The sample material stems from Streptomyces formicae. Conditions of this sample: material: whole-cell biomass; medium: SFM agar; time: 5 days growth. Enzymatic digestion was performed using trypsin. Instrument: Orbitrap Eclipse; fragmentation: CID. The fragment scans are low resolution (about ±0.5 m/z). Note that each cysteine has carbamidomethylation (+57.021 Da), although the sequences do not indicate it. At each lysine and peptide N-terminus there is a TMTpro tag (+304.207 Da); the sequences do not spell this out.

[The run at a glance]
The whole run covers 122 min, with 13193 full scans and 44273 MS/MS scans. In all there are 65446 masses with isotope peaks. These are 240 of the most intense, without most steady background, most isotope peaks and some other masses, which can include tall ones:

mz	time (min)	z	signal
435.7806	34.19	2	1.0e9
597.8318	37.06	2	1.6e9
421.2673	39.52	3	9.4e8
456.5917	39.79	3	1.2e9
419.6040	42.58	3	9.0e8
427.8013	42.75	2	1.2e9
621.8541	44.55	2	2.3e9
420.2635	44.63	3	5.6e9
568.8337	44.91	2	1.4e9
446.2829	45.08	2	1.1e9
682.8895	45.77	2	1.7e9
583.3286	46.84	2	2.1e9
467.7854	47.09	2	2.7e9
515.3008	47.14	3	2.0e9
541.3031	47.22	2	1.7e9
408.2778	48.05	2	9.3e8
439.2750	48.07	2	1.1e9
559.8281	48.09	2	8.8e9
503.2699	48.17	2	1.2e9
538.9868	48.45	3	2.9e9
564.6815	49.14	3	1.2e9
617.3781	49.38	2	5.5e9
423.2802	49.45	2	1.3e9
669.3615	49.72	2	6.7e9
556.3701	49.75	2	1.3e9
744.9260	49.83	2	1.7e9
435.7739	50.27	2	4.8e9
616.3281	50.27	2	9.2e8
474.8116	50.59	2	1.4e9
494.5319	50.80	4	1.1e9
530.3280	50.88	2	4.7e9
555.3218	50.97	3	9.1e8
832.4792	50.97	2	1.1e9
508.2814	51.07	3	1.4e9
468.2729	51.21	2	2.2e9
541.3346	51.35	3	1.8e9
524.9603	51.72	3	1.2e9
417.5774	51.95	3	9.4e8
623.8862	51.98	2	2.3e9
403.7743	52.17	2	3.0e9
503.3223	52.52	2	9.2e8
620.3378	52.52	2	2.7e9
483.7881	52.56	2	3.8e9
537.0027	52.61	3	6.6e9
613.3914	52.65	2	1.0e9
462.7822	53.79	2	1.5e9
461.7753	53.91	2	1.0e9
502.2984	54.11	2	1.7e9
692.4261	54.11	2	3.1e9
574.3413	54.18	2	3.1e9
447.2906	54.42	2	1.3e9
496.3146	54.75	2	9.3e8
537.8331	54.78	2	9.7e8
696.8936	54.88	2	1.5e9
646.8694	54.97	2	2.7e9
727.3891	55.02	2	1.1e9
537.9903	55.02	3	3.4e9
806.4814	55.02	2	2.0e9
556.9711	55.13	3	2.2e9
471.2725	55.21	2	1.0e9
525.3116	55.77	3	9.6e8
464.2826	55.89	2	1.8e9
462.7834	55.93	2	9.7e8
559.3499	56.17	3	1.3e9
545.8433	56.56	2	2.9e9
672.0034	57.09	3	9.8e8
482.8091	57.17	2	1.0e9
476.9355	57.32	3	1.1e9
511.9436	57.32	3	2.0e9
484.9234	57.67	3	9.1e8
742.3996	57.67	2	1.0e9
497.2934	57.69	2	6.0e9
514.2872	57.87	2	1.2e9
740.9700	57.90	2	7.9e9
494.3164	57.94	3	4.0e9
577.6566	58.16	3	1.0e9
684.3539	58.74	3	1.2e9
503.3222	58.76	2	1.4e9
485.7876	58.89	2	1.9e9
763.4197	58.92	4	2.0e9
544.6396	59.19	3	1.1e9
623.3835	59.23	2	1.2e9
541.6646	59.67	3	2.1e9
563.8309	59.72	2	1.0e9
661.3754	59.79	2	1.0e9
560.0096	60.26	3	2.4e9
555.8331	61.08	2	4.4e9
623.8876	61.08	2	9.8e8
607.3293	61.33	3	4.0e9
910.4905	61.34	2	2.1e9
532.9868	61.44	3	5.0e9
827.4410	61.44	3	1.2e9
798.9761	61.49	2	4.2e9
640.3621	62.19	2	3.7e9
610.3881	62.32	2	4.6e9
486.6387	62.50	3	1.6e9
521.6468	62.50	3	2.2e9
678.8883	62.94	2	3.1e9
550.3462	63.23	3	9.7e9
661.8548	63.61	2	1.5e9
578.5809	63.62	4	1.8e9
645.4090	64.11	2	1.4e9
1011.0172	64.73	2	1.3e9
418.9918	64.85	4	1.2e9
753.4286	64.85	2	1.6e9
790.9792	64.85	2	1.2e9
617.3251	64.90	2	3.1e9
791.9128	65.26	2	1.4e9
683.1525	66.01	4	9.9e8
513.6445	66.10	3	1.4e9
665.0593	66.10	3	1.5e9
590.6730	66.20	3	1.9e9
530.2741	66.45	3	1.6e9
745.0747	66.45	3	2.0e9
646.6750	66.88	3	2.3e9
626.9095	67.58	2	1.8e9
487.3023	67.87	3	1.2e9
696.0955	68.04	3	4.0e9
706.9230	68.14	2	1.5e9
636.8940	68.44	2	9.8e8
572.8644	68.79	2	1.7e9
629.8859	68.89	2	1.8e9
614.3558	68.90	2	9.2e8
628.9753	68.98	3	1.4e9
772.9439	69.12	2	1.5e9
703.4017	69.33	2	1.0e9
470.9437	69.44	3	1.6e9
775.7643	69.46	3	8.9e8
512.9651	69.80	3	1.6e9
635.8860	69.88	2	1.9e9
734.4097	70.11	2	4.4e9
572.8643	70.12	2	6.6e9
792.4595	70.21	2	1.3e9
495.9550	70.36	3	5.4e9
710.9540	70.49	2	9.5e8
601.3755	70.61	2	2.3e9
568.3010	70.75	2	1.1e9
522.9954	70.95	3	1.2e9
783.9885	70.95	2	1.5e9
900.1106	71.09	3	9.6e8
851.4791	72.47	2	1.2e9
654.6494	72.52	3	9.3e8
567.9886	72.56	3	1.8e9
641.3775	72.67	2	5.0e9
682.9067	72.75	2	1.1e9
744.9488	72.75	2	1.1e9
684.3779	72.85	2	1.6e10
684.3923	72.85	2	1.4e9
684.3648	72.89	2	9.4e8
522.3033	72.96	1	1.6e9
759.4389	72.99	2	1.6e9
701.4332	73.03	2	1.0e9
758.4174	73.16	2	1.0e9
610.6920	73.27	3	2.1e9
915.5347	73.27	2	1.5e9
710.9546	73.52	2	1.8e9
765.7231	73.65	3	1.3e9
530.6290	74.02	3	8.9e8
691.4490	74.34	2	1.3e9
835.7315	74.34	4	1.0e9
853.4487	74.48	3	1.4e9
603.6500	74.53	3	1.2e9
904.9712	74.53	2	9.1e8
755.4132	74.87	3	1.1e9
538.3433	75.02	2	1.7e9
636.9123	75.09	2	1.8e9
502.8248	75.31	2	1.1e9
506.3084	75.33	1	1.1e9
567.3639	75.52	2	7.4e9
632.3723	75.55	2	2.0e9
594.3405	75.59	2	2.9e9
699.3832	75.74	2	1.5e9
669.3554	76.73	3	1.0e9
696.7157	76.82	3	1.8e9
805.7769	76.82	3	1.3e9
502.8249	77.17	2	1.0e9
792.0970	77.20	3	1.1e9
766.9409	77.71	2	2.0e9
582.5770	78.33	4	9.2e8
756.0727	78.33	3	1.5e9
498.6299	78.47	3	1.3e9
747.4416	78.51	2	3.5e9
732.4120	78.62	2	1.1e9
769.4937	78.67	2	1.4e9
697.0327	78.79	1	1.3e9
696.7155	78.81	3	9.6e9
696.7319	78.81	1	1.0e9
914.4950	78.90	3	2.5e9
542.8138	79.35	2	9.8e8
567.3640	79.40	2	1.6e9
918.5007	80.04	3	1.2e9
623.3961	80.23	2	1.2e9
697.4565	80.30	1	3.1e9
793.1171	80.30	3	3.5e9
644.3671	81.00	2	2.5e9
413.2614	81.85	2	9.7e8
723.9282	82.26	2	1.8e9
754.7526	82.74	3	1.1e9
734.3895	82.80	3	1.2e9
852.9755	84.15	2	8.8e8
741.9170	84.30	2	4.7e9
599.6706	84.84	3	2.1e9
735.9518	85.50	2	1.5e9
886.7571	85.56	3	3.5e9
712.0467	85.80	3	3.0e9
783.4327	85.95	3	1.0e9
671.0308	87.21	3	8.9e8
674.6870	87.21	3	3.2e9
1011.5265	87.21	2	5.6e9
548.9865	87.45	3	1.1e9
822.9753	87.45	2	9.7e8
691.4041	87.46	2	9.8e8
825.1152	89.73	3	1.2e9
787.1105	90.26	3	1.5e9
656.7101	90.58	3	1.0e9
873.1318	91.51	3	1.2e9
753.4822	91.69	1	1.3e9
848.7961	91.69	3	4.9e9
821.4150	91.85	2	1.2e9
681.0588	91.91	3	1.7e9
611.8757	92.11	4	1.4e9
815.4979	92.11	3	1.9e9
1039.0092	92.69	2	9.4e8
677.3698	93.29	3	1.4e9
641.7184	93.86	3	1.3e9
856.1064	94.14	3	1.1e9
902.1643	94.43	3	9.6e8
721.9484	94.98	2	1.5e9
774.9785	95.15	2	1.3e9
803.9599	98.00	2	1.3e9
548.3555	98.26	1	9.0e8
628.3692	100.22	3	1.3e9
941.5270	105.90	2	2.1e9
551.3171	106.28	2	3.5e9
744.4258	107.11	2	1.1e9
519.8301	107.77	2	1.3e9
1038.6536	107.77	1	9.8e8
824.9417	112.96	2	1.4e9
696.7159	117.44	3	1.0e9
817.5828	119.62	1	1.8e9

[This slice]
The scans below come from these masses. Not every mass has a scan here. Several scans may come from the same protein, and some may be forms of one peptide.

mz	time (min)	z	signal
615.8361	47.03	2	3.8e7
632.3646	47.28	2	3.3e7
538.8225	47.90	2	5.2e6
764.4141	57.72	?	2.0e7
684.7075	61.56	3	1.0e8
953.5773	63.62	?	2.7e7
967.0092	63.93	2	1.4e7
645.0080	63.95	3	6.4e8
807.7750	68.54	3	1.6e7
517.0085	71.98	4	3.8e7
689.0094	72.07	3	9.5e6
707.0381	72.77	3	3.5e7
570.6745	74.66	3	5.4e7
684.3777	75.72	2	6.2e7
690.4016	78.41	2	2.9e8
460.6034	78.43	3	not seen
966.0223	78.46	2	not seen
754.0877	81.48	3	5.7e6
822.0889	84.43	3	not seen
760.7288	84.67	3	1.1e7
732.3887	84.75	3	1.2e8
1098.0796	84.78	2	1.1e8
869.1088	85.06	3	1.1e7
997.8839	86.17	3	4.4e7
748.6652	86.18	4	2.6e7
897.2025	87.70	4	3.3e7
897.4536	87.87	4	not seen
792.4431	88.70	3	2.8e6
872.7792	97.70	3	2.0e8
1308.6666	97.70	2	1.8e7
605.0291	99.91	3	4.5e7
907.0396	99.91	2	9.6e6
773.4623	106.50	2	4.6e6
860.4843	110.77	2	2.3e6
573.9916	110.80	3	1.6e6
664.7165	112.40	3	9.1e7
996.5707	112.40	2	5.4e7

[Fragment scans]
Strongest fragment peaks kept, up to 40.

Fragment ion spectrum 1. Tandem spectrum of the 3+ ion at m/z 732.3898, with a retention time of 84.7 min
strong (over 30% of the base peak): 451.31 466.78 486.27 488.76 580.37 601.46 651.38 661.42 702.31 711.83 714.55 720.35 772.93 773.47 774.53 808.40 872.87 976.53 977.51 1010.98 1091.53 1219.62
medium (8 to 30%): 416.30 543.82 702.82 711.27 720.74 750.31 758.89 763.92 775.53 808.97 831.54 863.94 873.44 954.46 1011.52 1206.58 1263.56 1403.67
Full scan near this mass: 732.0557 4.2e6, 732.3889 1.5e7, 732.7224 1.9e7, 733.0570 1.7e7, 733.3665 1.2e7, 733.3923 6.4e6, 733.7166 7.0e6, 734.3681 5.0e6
Sequence: VSAVLGTGDDPEVAEYLR, 0.99
From: Alpha/beta hydrolase fold (KY5_7104, A0A291QKM5)
What each peak is: 451.31 is y3 | 580.37 is y4 | 651.38 is y5 | 750.31 is y6 | 976.53 is y8 | 488.76 is y8++ | 1091.53 is y9 | 1206.58 is y10 | 1263.56 is y11 | 711.27 is y13++ | 661.42 is b4 | 774.53 is b5 | 831.54 is b6 | 416.30 is b6++ | 1219.62 is b10 | 772.93 is b13++ | 808.40 is b14++ | 872.87 is b15++ | 954.46 is b16++ | 1010.98 is b17++ | 1403.67 is y13-H2O | 758.89 is y14-H2O++ | 543.82 is b9-H2O++ | 601.46 is b10-H2O++ | 714.55 is b12-H2O++ | 763.92 is b13-H2O++ | 863.94 is b15-H2O++ | 702.82 is y13-NH3++ or y13-H2O++ | 775.53 is b5 M+1 | 977.51 is y8 M+1

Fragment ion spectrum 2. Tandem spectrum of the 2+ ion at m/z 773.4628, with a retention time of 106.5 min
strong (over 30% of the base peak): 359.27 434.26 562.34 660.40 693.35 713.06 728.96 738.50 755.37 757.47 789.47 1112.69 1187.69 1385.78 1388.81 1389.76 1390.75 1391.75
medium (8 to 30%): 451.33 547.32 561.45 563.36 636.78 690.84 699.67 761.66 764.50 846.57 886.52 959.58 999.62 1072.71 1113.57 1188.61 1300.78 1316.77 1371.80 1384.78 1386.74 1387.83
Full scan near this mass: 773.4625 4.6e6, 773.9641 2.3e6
Sequence: EILEGILDLAR, 0.99
From: alanine transaminase (KY5_6595c, A0A291QJJ0)
What each peak is: 359.27 is y3 | 757.47 is y7 | 886.52 is y8 | 999.62 is y9 | 1112.69 is y10 | 434.26 is b1 | 547.32 is b2 | 660.40 is b3 | 789.47 is b4 | 846.57 is b5 | 959.58 is b6 | 1072.71 is b7 | 1187.69 is b8 | 1300.78 is b9 | 1371.80 is b10 | 764.50 is precursor-H2O++ | 1113.57 is y10 M+1 | 1188.61 is b8 M+1

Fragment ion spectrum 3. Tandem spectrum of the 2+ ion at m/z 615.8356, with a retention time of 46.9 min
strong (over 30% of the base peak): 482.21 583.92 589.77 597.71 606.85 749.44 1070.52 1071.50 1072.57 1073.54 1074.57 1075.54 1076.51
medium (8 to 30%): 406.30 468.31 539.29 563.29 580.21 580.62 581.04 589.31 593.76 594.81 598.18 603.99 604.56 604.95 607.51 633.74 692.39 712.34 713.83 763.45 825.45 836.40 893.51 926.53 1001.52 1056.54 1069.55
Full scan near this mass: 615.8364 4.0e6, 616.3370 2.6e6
Sequence: TLTESGYR, 0.99
From: DUF3367 domain-containing protein (KY5_2492, A0A291Q6U7)
What each peak is: 482.21 is y4 | 712.34 is y6 | 825.45 is y7 | 406.30 is b1 | 749.44 is b4 | 836.40 is b5 | 893.51 is b6 | 1056.54 is b7 | 606.85 is precursor-H2O++

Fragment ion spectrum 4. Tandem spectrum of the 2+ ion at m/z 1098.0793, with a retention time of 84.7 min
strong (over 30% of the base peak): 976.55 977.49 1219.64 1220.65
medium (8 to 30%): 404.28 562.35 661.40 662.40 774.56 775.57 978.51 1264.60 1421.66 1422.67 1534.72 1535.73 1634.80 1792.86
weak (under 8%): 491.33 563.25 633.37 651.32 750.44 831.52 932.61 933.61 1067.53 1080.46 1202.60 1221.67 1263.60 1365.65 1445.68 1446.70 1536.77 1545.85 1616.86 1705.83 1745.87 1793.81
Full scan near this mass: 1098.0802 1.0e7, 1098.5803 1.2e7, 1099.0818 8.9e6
Same neutral mass as scan 1, in a different charge state and at about the same time. Shared peaks include that scan's b4, b5, b6, b10, y5, y6, y8 and y11.
Sequence: VSAVLGTGDDPEVAEYLR, 0.99
From: Alpha/beta hydrolase fold (KY5_7104, A0A291QKM5)
What each peak is: 651.32 is y5 | 750.44 is y6 | 976.55 is y8 | 1263.60 is y11 | 1421.66 is y13 | 1534.72 is y14 | 404.28 is b1 | 491.33 is b2 | 562.35 is b3 | 661.40 is b4 | 774.56 is b5 | 831.52 is b6 | 932.61 is b7 | 1219.64 is b10 | 1445.68 is b12 | 1616.86 is y15-NH3 | 1202.60 is b10-NH3 | 662.40 is b4 M+1

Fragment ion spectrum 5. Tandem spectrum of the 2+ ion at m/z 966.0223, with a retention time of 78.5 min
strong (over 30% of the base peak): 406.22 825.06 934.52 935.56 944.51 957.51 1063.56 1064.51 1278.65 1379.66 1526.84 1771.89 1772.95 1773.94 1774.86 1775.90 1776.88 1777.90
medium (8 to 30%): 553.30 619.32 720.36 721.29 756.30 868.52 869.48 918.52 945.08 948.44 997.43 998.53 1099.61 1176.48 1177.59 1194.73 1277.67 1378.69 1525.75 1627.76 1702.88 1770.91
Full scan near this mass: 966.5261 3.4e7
Sequence: TFTTIETITNATSAR, 0.99
From: Glucose-6-phosphate isomerase (pgi, A0A291Q622)
What each peak is: 619.32 is y6 | 720.36 is y7 | 934.52 is y9 | 1063.56 is y10 | 1176.48 is y11 | 1277.67 is y12 | 1378.69 is y13 | 1525.75 is y14 | 406.22 is b1 | 553.30 is b2 | 868.52 is b5 | 997.43 is b6

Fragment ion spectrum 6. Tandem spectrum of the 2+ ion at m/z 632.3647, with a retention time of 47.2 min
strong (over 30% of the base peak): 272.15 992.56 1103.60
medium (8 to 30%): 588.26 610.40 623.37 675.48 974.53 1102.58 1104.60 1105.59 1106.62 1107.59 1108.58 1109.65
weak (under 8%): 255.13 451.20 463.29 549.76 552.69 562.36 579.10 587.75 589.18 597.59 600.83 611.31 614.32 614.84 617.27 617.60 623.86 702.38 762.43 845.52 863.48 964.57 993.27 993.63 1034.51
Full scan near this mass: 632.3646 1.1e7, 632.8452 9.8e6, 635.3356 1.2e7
Sequence: GTVISTEPR, 0.99
From: non-specific serine/threonine protein kinase (KY5_2093, A0A291Q5U8)
What each peak is: 272.15 is y2 | 702.38 is y6 | 463.29 is b2 | 562.36 is b3 | 675.48 is b4 | 762.43 is b5 | 863.48 is b6 | 992.56 is b7 | 255.13 is y2-NH3 | 845.52 is b6-H2O | 974.53 is b7-H2O | 964.57 is a7 | 623.37 is precursor-H2O++

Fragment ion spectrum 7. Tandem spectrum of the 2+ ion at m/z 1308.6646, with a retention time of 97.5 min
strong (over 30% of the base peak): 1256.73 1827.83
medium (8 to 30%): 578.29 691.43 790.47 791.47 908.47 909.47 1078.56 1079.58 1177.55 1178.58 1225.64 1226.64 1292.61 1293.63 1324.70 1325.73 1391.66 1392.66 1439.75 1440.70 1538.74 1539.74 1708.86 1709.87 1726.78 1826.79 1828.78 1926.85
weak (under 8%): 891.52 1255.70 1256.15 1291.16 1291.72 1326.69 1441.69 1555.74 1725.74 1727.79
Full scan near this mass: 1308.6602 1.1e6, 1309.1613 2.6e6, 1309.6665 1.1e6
Sequence: GTDLVTGNDDVFGLGFEELSAR, 0.90
From: Putative esterase (KY5_7982, A0A291QMC3)
What each peak is: 908.47 is y8 | 1078.56 is y10 | 1225.64 is y11 | 1324.70 is y12 | 1439.75 is y13 | 1725.74 is y16 | 1826.79 is y17 | 578.29 is b3 | 691.43 is b4 | 790.47 is b5 | 891.52 is b6 | 1177.55 is b9 | 1292.61 is b10 | 1391.66 is b11 | 1538.74 is b12 | 1708.86 is b14 | 791.47 is b5 M+1 | 909.47 is y8 M+1 | 1293.63 is b10 M+1 | 1392.66 is b11 M+1

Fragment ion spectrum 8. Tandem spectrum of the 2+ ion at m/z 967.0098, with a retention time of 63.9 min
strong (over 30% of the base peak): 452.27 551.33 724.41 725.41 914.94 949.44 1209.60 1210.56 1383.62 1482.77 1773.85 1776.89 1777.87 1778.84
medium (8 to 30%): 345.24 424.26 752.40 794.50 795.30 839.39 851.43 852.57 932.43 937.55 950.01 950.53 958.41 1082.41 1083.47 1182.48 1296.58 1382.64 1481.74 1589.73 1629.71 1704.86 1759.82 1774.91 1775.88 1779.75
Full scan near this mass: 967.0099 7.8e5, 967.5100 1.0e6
Sequence: FVSNVDGADLHEAVR, 0.99
From: Glucose-6-phosphate isomerase (pgi, A0A291Q622)
What each peak is: 345.24 is y3 | 724.41 is y6 | 839.39 is y7 | 1082.41 is y10 | 1382.64 is y13 | 1481.74 is y14 | 452.27 is b1 | 551.33 is b2 | 752.40 is b4 | 851.43 is b5 | 1209.60 is b9 | 949.44 is b6-NH3 | 424.26 is a1

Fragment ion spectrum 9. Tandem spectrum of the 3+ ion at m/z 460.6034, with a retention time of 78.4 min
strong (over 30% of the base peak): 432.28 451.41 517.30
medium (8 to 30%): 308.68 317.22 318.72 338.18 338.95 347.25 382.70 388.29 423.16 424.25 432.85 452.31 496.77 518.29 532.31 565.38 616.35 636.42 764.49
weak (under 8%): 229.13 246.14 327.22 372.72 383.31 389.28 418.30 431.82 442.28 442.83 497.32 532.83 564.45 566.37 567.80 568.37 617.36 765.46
Sequence: LFAQVEAAAR, 0.99
From: Polymerase nucleotidyl transferase domain-containing protein (KY5_4163, A0A291QBU9)
What each peak is: 246.14 is y2 | 317.22 is y3 | 388.29 is y4 | 517.30 is y5 | 616.35 is y6 | 308.68 is y6++ | 372.72 is y7++ | 418.30 is b1 | 565.38 is b2 | 636.42 is b3 | 318.72 is b3++ | 764.49 is b4 | 432.28 is b5++ | 496.77 is b6++ | 532.31 is b7++ | 567.80 is b8++ | 229.13 is y2-NH3 | 389.28 is y4 M+1 | 518.29 is y5 M+1 | 566.37 is b2 M+1 | 617.36 is y6 M+1 | 765.46 is b4 M+1

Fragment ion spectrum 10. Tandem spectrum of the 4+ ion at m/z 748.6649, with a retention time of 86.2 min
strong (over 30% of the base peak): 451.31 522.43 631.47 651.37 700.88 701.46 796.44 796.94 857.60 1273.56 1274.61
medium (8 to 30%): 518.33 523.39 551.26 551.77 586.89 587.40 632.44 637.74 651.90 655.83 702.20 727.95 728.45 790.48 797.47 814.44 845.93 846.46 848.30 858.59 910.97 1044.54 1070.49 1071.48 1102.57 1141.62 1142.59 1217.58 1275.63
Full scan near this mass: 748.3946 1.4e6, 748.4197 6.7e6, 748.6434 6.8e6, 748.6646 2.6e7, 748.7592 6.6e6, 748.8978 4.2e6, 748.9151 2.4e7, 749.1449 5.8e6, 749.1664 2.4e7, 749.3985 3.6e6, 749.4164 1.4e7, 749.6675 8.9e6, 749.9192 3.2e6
Sequence: VEPALTEGAEVPDLDGSTTALVAK, 0.90
From: Glucose-6-phosphate isomerase (pgi, A0A291Q622)
What each peak is: 451.31 is y1 | 522.43 is y2 | 796.94 is y13++ | 845.93 is y14++ | 910.97 is y15++ | 701.46 is b4 | 814.44 is b5 | 1044.54 is b7 | 651.37 is b10++ | 523.39 is y2 M+1

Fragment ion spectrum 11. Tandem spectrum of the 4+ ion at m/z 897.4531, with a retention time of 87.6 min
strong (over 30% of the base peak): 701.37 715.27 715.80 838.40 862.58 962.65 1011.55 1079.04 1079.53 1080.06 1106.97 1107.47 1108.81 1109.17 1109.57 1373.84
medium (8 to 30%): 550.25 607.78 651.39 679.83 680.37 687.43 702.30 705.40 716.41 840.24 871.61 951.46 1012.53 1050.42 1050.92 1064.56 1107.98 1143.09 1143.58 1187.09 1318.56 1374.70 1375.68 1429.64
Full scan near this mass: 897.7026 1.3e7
Sequence: DGEVWAHDSGAPGGTGDDALPLVLLHPGVADSR picked at isotope +1, 0.90
From: Alpha/beta hydrolase fold (KY5_7104, A0A291QKM5)
What each peak is: 701.37 is y7 | 838.40 is y8 | 951.46 is y9 | 1064.56 is y10 | 1373.84 is y13 | 1079.53 is y22++ | 1143.58 is y24++ | 1187.09 is y25++ | 705.40 is b4 | 550.25 is b7++ | 607.78 is b8++ | 651.39 is b9++ | 679.83 is b10++ | 1429.64 is b11 | 715.27 is b11++ | 871.61 is b15++ | 1107.47 is b20++ | 1318.56 is b24++ | 1109.17 is b31+++ | 962.65 is b6 or b26+++ | 1050.42 is b19++ or y32-H2O+++ | 702.30 is y7 M+1

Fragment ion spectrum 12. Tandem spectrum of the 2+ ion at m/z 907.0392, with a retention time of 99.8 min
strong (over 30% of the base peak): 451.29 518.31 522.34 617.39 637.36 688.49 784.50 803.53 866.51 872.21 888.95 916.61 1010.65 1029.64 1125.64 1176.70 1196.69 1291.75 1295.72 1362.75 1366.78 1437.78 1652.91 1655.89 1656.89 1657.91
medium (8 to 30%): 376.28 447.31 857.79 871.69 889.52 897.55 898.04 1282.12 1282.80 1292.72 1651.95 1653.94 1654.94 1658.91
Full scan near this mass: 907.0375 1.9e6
Sequence: AAAVADLLFDAK, 0.99
From: Uridine phosphorylase (KY5_1474, A0A291Q4F9)
What each peak is: 451.29 is y1 | 522.34 is y2 | 637.36 is y3 | 784.50 is y4 | 897.55 is y5 | 1010.65 is y6 | 1125.64 is y7 | 1196.69 is y8 | 1295.72 is y9 | 1366.78 is y10 | 1437.78 is y11 | 376.28 is b1 | 447.31 is b2 | 518.31 is b3 | 617.39 is b4 | 688.49 is b5 | 803.53 is b6 | 916.61 is b7 | 1029.64 is b8 | 1176.70 is b9 | 1291.75 is b10 | 1362.75 is b11 | 898.04 is precursor-H2O++ | 1292.72 is b10 M+1

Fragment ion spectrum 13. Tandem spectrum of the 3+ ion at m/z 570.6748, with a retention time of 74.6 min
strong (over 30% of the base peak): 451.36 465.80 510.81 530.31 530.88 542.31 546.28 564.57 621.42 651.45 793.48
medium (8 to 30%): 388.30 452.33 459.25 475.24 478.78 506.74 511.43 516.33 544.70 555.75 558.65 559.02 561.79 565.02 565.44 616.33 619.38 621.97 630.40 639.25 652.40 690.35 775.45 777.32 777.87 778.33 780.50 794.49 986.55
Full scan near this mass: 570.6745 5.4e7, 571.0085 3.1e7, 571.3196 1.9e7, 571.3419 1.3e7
Sequence: LFLDHESLK, 0.99
From: Penicillin amidase family protein (KY5_0496c, A0A291Q1Z8)
What each peak is: 451.36 is y1 | 651.45 is y3 | 780.50 is y4 | 459.25 is y5++ | 793.48 is b4 | 465.80 is b5++ | 530.31 is b6++ | 630.40 is b8++ | 775.45 is b4-H2O | 388.30 is b4-H2O++ | 621.42 is b8-H2O++ | 452.33 is y1 M+1 | 652.40 is y3 M+1 | 794.49 is b4 M+1

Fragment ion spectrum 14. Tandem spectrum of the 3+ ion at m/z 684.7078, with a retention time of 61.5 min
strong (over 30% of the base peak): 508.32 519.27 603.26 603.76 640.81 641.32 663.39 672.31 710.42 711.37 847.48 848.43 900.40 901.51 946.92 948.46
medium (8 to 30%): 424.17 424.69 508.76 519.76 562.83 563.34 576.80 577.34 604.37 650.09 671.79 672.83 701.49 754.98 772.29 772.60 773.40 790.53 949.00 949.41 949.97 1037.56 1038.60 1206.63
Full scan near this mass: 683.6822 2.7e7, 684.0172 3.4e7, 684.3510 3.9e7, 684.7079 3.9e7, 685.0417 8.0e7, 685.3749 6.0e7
Sequence: YIEHPAHQAGVALWR, 0.90
From: Dabb (KY5_3928, A0A291QBR5)
What each peak is: 701.49 is y6 | 772.60 is y7 | 900.40 is y8 | 1037.56 is y9 | 519.27 is y9++ | 603.76 is y11++ | 672.31 is y12++ | 710.42 is b3 | 847.48 is b4 | 424.17 is b4++ | 508.32 is b6++ | 576.80 is b7++ | 640.81 is b8++ | 563.34 is b2-H2O | 711.37 is b3 M+1 | 848.43 is b4 M+1

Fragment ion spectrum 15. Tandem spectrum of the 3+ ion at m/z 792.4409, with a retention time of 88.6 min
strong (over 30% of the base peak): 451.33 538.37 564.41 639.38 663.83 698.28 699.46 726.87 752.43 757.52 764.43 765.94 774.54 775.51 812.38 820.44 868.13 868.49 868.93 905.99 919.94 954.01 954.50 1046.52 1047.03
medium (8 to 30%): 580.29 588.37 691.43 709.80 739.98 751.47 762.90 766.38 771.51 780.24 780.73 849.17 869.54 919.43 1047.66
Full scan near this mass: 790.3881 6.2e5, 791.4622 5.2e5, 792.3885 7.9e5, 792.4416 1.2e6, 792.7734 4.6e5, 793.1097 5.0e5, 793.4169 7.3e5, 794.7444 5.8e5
Sequence: not identified

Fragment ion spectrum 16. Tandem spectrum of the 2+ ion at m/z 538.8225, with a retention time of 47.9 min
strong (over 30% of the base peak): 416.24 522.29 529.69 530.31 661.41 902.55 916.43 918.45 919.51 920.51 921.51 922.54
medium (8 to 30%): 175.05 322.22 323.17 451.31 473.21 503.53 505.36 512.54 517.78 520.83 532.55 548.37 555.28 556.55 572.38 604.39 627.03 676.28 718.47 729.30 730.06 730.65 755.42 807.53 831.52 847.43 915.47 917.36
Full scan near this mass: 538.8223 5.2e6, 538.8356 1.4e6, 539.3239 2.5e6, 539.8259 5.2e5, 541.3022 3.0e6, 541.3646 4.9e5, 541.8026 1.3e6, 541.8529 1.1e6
Sequence: AEVGGLAR, 0.99
From: Alpha/beta hydrolase fold (KY5_7104, A0A291QKM5)
What each peak is: 175.05 is y1 | 416.24 is y4 | 473.21 is y5 | 572.38 is y6 | 505.36 is b2 | 604.39 is b3 | 661.41 is b4 | 718.47 is b5 | 831.52 is b6 | 902.55 is b7 | 529.69 is precursor-H2O++

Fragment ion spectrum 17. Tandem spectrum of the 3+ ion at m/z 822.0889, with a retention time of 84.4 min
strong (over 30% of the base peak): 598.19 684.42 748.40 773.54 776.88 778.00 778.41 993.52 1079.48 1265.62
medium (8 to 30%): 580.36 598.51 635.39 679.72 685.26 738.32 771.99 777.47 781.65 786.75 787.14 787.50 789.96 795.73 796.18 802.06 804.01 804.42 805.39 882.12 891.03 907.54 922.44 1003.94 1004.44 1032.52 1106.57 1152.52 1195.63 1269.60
Sequence: AWADGLNYYLATHPEVRPS, 0.99
From: Penicillin amidase family protein (KY5_0496c, A0A291Q1Z8)
What each peak is: 684.42 is y6 | 922.44 is y8 | 993.52 is y9 | 1106.57 is y10 | 1269.60 is y11 | 635.39 is y11++ | 748.40 is b4 | 1032.52 is b7 | 1195.63 is b8 | 679.72 is b9++ | 771.99 is b11++ | 891.03 is b13++ | 1003.94 is b15++ | 804.42 is y7-NH3 | 907.54 is y16-H2O++ | 882.12 is b13-H2O++ | 685.26 is y6 M+1

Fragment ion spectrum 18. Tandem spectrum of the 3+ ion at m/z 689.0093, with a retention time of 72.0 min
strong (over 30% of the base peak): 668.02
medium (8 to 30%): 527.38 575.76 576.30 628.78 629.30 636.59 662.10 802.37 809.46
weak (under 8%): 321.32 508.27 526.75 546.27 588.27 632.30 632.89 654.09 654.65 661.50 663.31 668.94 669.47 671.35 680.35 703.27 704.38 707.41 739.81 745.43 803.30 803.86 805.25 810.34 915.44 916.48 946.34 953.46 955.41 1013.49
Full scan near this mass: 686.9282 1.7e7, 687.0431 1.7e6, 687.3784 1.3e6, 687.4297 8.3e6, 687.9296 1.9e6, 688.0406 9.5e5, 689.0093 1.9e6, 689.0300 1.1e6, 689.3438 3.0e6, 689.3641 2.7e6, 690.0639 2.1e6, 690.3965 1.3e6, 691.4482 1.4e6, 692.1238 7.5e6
Sequence: EM(+15.99)LDGFHLVDEHFR, 0.99
From: Glucose-6-phosphate isomerase (pgi, A0A291Q622)
What each peak is: 588.27 is y4 | 703.27 is y5 | 802.37 is y6 | 915.44 is y7 | 526.75 is y8++ | 629.30 is y10++ | 809.46 is b4 | 1013.49 is b6 | 575.76 is b7++ | 632.30 is b8++ | 803.86 is b11++ | 803.30 is y6 M+1 | 810.34 is b4 M+1

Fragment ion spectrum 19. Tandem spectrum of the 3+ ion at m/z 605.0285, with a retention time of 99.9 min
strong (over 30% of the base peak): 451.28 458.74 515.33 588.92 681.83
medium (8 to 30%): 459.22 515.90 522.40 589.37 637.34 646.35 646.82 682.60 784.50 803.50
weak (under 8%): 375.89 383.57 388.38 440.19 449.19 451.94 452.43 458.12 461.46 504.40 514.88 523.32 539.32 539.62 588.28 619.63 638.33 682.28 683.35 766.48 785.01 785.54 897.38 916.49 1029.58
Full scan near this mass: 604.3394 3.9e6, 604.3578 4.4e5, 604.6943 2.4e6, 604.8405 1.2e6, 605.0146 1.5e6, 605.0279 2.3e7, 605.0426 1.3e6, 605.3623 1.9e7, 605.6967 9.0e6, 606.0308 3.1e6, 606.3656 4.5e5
The same neutral mass as scan 12, at another charge and at about the same time. Shared peaks include that scan's b6, b7, b8, y1, y2, y3 and y4.
Sequence: AAAVADLLFDAK, 0.99
From: Uridine phosphorylase (KY5_1474, A0A291Q4F9)
What each peak is: 451.28 is y1 | 522.40 is y2 | 637.34 is y3 | 784.50 is y4 | 803.50 is b6 | 916.49 is b7 | 458.74 is b7++ | 1029.58 is b8 | 515.33 is b8++ | 588.92 is b9++ | 646.35 is b10++ | 681.83 is b11++ | 766.48 is y4-H2O | 523.32 is y2 M+1 | 638.33 is y3 M+1

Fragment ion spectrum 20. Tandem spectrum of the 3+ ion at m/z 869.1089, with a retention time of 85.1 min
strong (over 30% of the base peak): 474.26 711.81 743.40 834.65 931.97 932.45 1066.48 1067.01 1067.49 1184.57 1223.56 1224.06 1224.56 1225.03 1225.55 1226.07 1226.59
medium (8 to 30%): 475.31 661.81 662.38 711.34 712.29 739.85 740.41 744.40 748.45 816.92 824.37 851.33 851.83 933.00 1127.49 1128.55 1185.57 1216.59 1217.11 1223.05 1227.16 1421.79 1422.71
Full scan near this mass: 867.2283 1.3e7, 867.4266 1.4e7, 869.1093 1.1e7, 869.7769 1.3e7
Sequence: TGRPFSWWVGPASEPGDLGER, 0.90
From: Protein export cytoplasm protein SecA ATPase RNA helicase (KY5_6428c, A0A291QIW2)
What each peak is: 474.26 is y4 | 743.40 is y7 | 1127.49 is y11 | 1184.57 is y12 | 661.81 is b8++ | 1421.79 is b9 | 711.81 is b9++ | 739.85 is b10++ | 824.37 is b12++ | 931.97 is b14++ | 1067.01 is b17++ | 1216.59 is b20++ | 475.31 is y4 M+1 | 744.40 is y7 M+1 | 1128.55 is y11 M+1 | 1185.57 is y12 M+1

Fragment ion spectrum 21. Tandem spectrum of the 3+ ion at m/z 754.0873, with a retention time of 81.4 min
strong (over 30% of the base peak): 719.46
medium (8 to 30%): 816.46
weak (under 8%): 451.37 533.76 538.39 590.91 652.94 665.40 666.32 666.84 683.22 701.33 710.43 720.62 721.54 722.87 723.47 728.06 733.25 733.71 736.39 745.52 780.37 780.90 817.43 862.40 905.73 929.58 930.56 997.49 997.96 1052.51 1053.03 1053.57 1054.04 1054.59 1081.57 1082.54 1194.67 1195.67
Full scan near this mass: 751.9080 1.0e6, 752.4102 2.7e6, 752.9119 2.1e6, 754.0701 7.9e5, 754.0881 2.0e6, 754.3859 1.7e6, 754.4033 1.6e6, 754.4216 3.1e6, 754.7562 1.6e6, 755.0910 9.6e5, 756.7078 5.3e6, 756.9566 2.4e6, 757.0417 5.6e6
Sequence: YTLQVGDLHIDYSK, 0.99
From: Glucose-6-phosphate isomerase (pgi, A0A291Q622)
What each peak is: 451.37 is y1 | 538.39 is y2 | 816.46 is y4 | 929.58 is y5 | 1081.57 is b7 | 1194.67 is b8 | 666.32 is b9++ | 722.87 is b10++ | 905.73 is b13++ | 817.43 is y4 M+1 | 930.56 is y5 M+1 | 1082.54 is b7 M+1 | 1195.67 is b8 M+1

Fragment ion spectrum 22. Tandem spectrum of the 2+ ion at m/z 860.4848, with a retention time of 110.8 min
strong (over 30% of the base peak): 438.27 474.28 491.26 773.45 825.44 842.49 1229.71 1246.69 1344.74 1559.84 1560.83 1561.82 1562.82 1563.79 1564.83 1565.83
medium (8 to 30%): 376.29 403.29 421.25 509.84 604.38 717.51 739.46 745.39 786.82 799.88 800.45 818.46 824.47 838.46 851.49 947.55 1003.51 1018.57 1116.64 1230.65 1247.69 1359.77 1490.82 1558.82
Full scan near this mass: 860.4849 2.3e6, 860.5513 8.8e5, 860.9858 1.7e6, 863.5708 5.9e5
Sequence: ADLLTEALDLWR, 0.99
From: Multi-domain regulatory protein (KY5_4184c, A0A291QC51)
What each peak is: 474.28 is y3 | 773.45 is y6 | 1003.51 is y8 | 1116.64 is y9 | 1229.71 is y10 | 1344.74 is y11 | 376.29 is b1 | 491.26 is b2 | 604.38 is b3 | 717.51 is b4 | 818.46 is b5 | 947.55 is b6 | 1018.57 is b7 | 1246.69 is b9 | 1359.77 is b10 | 800.45 is b5-H2O | 851.49 is precursor-H2O++ | 1230.65 is y10 M+1 | 1247.69 is b9 M+1

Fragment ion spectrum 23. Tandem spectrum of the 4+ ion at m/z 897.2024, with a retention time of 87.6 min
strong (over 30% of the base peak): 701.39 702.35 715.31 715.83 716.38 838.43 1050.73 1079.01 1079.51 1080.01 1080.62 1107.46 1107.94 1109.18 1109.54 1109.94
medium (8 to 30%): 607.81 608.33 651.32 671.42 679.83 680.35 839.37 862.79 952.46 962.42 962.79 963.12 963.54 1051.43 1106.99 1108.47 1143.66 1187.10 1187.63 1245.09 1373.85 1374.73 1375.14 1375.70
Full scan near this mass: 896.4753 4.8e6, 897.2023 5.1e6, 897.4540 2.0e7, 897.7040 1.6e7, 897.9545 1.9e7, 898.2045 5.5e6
Sequence: DGEVWAHDSGAPGGTGDDALPLVLLHPGVADSR, 0.90
From: Alpha/beta hydrolase fold (KY5_7104, A0A291QKM5)
What each peak is: 701.39 is y7 | 838.43 is y8 | 1373.85 is y13 | 1079.51 is y22++ | 1187.10 is y25++ | 962.42 is b6 | 607.81 is b8++ | 651.32 is b9++ | 679.83 is b10++ | 715.83 is b11++ | 1050.73 is b19++ | 1107.46 is b20++ | 1374.73 is b25++ | 1109.18 is b31+++ | 702.35 is y7 M+1 | 839.37 is y8 M+1

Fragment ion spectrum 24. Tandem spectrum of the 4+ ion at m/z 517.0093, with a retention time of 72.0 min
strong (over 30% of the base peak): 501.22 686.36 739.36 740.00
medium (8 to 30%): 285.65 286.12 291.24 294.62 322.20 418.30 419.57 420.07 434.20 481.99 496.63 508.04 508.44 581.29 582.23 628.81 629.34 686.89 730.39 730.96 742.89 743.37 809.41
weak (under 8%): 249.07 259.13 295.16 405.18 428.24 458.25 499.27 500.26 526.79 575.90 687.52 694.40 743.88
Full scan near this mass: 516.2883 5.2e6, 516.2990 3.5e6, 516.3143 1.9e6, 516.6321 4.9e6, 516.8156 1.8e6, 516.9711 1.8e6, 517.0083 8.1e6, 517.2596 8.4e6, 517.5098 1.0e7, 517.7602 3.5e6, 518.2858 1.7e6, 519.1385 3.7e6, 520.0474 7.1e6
Same neutral mass as scan 18, in a different charge state and at about the same time. Shared peaks include that scan's b4, b7++, y8++ and y10++.
Sequence: EM(+15.99)LDGFHLVDEHFR, 0.99
From: Glucose-6-phosphate isomerase (pgi, A0A291Q622)
What each peak is: 322.20 is y2 | 294.62 is y4++ | 526.79 is y8++ | 628.81 is y10++ | 686.36 is y11++ | 742.89 is y12++ | 434.20 is b1 | 581.29 is b2 | 694.40 is b3 | 809.41 is b4 | 575.90 is b7++ | 739.36 is b10++ | 730.39 is b10-H2O++ | 582.23 is b2 M+1

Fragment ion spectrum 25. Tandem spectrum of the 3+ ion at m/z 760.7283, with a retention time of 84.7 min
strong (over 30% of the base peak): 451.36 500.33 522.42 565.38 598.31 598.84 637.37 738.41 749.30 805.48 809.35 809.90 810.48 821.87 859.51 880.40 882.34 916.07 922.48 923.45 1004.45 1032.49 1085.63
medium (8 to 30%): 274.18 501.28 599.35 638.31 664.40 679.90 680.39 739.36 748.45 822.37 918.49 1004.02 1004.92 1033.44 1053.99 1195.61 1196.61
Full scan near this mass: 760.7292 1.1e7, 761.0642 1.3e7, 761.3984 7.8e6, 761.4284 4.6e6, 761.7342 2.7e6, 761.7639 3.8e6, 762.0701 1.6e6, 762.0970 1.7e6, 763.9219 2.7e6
Relative to scan 17, the neutral mass is about 184.08 Da lighter. Recurring here: scan 17's b4, b7, b8 and b9++. Moved by the same mass: that scan's y6 to 500.33 (y4 here), y8 to 738.41 (y6 here), y9 to 809.35 (y7 here), y10 to 922.48 (y8 here), y11 to 1085.63 (y9 here).
Sequence: AWADGLNYYLATHPEVR, 0.99
From: Penicillin amidase family protein (KY5_0496c, A0A291Q1Z8)
What each peak is: 274.18 is y2 | 500.33 is y4 | 637.37 is y5 | 738.41 is y6 | 809.35 is y7 | 922.48 is y8 | 1085.63 is y9 | 748.45 is b4 | 805.48 is b5 | 918.49 is b6 | 1032.49 is b7 | 1195.61 is b8 | 598.31 is b8++ | 679.90 is b9++ | 822.37 is b12++ | 1004.45 is b15++ | 1053.99 is b16++ | 501.28 is y4 M+1 | 638.31 is y5 M+1 | 739.36 is y6 M+1 | 923.45 is y8 M+1 | 1033.44 is b7 M+1 | 1196.61 is b8 M+1

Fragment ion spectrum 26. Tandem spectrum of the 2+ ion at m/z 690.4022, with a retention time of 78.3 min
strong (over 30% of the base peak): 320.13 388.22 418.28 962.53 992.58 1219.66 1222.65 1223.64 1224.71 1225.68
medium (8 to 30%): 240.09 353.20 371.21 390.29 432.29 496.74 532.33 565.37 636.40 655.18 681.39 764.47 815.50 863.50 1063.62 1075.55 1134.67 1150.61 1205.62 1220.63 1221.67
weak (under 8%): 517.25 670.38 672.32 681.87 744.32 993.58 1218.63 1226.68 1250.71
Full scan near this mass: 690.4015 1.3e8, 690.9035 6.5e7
Same neutral mass as scan 9, at another charge and at about the same time. Recurring here: scan 9's b1, b2, b3, b4, y4 and y5.
Sequence: LFAQVEAAAR, 0.99
From: Polymerase nucleotidyl transferase domain-containing protein (KY5_4163, A0A291QBU9)
What each peak is: 388.22 is y4 | 517.25 is y5 | 744.32 is y7 | 815.50 is y8 | 962.53 is y9 | 418.28 is b1 | 565.37 is b2 | 636.40 is b3 | 764.47 is b4 | 863.50 is b5 | 992.58 is b6 | 1063.62 is b7 | 1134.67 is b8 | 1205.62 is b9 | 371.21 is y4-NH3 | 390.29 is a1 | 681.39 is precursor-H2O++ | 993.58 is b6 M+1

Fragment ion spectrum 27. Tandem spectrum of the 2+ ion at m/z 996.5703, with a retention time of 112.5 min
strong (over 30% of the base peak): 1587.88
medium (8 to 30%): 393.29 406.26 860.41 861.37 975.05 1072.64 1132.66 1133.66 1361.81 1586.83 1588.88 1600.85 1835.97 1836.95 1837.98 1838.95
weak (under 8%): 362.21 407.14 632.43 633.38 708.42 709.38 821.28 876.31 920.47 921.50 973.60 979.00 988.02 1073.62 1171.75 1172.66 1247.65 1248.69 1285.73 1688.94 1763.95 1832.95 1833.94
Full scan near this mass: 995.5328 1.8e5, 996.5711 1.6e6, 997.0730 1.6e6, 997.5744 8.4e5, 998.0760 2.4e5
Sequence: TPELDLVVLSLDAFR, 0.99
From: Polymerase nucleotidyl transferase domain-containing protein (KY5_4163, A0A291QBU9)
What each peak is: 393.29 is y3 | 708.42 is y6 | 920.47 is y8 | 1132.66 is y10 | 1247.65 is y11 | 1586.83 is y14 | 406.26 is b1 | 632.43 is b3 | 860.41 is b5 | 973.60 is b6 | 1072.64 is b7 | 1171.75 is b8 | 407.14 is b1 M+1 | 861.37 is b5 M+1 | 921.50 is y8 M+1

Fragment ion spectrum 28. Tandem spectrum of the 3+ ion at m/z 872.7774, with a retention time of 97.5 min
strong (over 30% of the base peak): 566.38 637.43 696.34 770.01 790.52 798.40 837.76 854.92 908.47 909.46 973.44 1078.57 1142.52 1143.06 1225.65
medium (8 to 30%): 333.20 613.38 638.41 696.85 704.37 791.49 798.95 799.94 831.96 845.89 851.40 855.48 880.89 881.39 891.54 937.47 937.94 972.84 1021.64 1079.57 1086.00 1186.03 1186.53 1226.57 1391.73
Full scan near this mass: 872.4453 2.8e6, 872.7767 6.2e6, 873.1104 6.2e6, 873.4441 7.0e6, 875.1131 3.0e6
The same neutral mass as scan 7, in a different charge state and at about the same time. Recurring here: that scan's b5, b6, b11, y8, y10 and y11.
Sequence: GTDLVTGNDDVFGLGFEELSAR, 0.90
From: Putative esterase (KY5_7982, A0A291QMC3)
What each peak is: 333.20 is y3 | 704.37 is y6 | 851.40 is y7 | 908.47 is y8 | 1078.57 is y10 | 1225.65 is y11 | 613.38 is y11++ | 790.52 is b5 | 891.54 is b6 | 1391.73 is b11 | 696.34 is b11++ | 770.01 is b12++ | 798.40 is b13++ | 854.92 is b14++ | 1086.00 is b18++ | 1143.06 is b19++ | 1186.53 is b20++ | 845.89 is b14-H2O++ | 1021.64 is y9 or b17++ | 791.49 is b5 M+1 | 909.46 is y8 M+1 | 1079.57 is y10 M+1 | 1226.57 is y11 M+1

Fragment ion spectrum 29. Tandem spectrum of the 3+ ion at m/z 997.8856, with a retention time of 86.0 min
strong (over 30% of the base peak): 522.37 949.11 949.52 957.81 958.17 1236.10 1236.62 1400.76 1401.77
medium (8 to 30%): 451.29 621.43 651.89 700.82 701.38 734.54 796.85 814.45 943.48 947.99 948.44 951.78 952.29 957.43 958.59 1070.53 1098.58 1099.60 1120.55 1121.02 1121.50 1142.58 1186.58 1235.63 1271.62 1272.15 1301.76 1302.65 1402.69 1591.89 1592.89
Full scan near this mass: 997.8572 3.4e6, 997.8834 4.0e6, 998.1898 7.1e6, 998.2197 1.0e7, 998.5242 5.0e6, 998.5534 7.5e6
Same neutral mass as scan 10, at another charge and at about the same time. The peaks in common include that scan's b4, b5, y1, y2 and y13++.
Sequence: VEPALTEGAEVPDLDGSTTALVAK, 0.90
From: Glucose-6-phosphate isomerase (pgi, A0A291Q622)
What each peak is: 451.29 is y1 | 522.37 is y2 | 621.43 is y3 | 734.54 is y4 | 1591.89 is y13 | 796.85 is y13++ | 701.38 is b4 | 814.45 is b5 | 1301.76 is b10 | 1400.76 is b11 | 949.52 is b16++ | 1186.58 is b21++ | 1236.10 is b22++ | 1271.62 is b23++ | 1120.55 is b20-H2O++ | 1401.77 is b11 M+1

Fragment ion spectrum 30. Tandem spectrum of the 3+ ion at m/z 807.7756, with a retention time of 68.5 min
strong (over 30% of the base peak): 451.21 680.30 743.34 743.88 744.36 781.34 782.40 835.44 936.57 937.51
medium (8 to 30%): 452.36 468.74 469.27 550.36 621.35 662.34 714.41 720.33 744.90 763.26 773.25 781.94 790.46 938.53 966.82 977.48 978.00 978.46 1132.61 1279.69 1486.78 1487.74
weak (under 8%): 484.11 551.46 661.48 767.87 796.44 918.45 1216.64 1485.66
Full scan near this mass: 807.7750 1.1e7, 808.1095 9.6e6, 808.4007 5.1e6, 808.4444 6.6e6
Sequence: NDLDPDQIGNVPTSTVK, 0.90
From: DUF3367 domain-containing protein (KY5_2492, A0A291Q6U7)
What each peak is: 451.21 is y1 | 550.36 is y2 | 936.57 is y6 | 469.27 is y6++ | 782.40 is y12++ | 1485.66 is b11 | 743.34 is b11++ | 720.33 is y4-H2O | 918.45 is y6-H2O | 1132.61 is y8-NH3 | 744.36 is b4-H2O | 977.48 is b16-H2O++ or b16-NH3++ | 452.36 is y1 M+1 | 551.46 is y2 M+1 | 937.51 is y6 M+1

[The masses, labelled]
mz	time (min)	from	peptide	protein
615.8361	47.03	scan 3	TLTESGYR	DUF3367 domain-containing protein (A0A291Q6U7)
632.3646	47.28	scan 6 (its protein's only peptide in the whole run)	GTVISTEPR	non-specific serine/threonine protein kinase (A0A291Q5U8) (rests on one peptide)
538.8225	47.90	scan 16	AEVGGLAR	Alpha/beta hydrolase fold (A0A291QKM5)
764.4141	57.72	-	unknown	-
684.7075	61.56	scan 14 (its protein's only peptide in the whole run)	YIEHPAHQAGVALWR	Dabb (A0A291QBR5) (rests on one peptide)
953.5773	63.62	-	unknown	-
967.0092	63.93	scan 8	FVSNVDGADLHEAVR	pgi
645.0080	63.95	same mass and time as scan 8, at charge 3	FVSNVDGADLHEAVR	pgi
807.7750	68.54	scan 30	NDLDPDQIGNVPTSTVK	DUF3367 domain-containing protein (A0A291Q6U7)
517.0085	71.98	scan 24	EM(+15.99)LDGFHLVDEHFR	pgi
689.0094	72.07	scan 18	EM(+15.99)LDGFHLVDEHFR	pgi
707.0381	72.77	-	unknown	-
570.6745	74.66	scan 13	LFLDHESLK	Penicillin amidase family protein (A0A291Q1Z8)
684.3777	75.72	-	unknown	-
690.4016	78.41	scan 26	LFAQVEAAAR	Polymerase nucleotidyl transferase domain-containing protein (A0A291QBU9)
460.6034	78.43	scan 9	LFAQVEAAAR	Polymerase nucleotidyl transferase domain-containing protein (A0A291QBU9)
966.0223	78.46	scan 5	TFTTIETITNATSAR	pgi
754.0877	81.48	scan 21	YTLQVGDLHIDYSK	pgi
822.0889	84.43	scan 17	AWADGLNYYLATHPEVRPS	Penicillin amidase family protein (A0A291Q1Z8)
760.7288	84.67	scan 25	AWADGLNYYLATHPEVR	Penicillin amidase family protein (A0A291Q1Z8)
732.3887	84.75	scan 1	VSAVLGTGDDPEVAEYLR	Alpha/beta hydrolase fold (A0A291QKM5)
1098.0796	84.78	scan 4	VSAVLGTGDDPEVAEYLR	Alpha/beta hydrolase fold (A0A291QKM5)
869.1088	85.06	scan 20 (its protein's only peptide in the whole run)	TGRPFSWWVGPASEPGDLGER	Protein export cytoplasm protein SecA ATPase RNA helicase (A0A291QIW2) (rests on one peptide)
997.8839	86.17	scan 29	VEPALTEGAEVPDLDGSTTALVAK	pgi
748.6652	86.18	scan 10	VEPALTEGAEVPDLDGSTTALVAK	pgi
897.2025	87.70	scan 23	DGEVWAHDSGAPGGTGDDALPLVLLHPGVADSR	Alpha/beta hydrolase fold (A0A291QKM5)
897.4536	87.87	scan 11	DGEVWAHDSGAPGGTGDDALPLVLLHPGVADSR picked at isotope +1	Alpha/beta hydrolase fold (A0A291QKM5)
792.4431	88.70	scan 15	unknown	-
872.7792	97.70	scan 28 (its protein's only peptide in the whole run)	GTDLVTGNDDVFGLGFEELSAR	Putative esterase (A0A291QMC3) (rests on one peptide)
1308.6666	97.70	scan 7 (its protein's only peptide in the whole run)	GTDLVTGNDDVFGLGFEELSAR	Putative esterase (A0A291QMC3) (rests on one peptide)
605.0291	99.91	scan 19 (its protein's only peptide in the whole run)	AAAVADLLFDAK	Uridine phosphorylase (A0A291Q4F9) (rests on one peptide)
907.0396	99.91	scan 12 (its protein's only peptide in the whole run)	AAAVADLLFDAK	Uridine phosphorylase (A0A291Q4F9) (rests on one peptide)
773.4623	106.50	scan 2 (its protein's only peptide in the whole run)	EILEGILDLAR	alanine transaminase (A0A291QJJ0) (rests on one peptide)
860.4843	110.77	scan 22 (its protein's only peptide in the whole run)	ADLLTEALDLWR	Multi-domain regulatory protein (A0A291QC51) (rests on one peptide)
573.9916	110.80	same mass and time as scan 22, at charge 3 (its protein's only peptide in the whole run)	ADLLTEALDLWR	Multi-domain regulatory protein (A0A291QC51) (rests on one peptide)
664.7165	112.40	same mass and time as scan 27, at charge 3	TPELDLVVLSLDAFR	Polymerase nucleotidyl transferase domain-containing protein (A0A291QBU9)
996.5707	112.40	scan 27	TPELDLVVLSLDAFR	Polymerase nucleotidyl transferase domain-containing protein (A0A291QBU9)

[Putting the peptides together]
- Scans 1, 4, 11, 16 and 23: 3 peptides of Alpha/beta hydrolase fold (KY5_7104, A0A291QKM5). These scans cover residues 9-41, 138-145 and 159-176 of its 264 residues.
- Scans 3 and 30: 2 peptides of DUF3367 domain-containing protein (KY5_2492, A0A291Q6U7). These scans cover residues 540-556 and 558-565 of its 1465 residues.
- Scans 5, 8, 10, 18, 21, 24 and 29: 5 peptides of Glucose-6-phosphate isomerase (pgi, A0A291Q622). These scans cover residues 44-57, 183-197, 212-226, 296-309 and 520-543 of its 550 residues.
- Scans 9, 26 and 27: 2 peptides of Polymerase nucleotidyl transferase domain-containing protein (KY5_4163, A0A291QBU9). These scans cover residues 65-79 and 215-224 of its 245 residues.
- Scans 13, 17 and 25: 3 peptides of Penicillin amidase family protein (KY5_0496c, A0A291Q1Z8). These scans cover residues 118-126 and 143-161 of its 745 residues.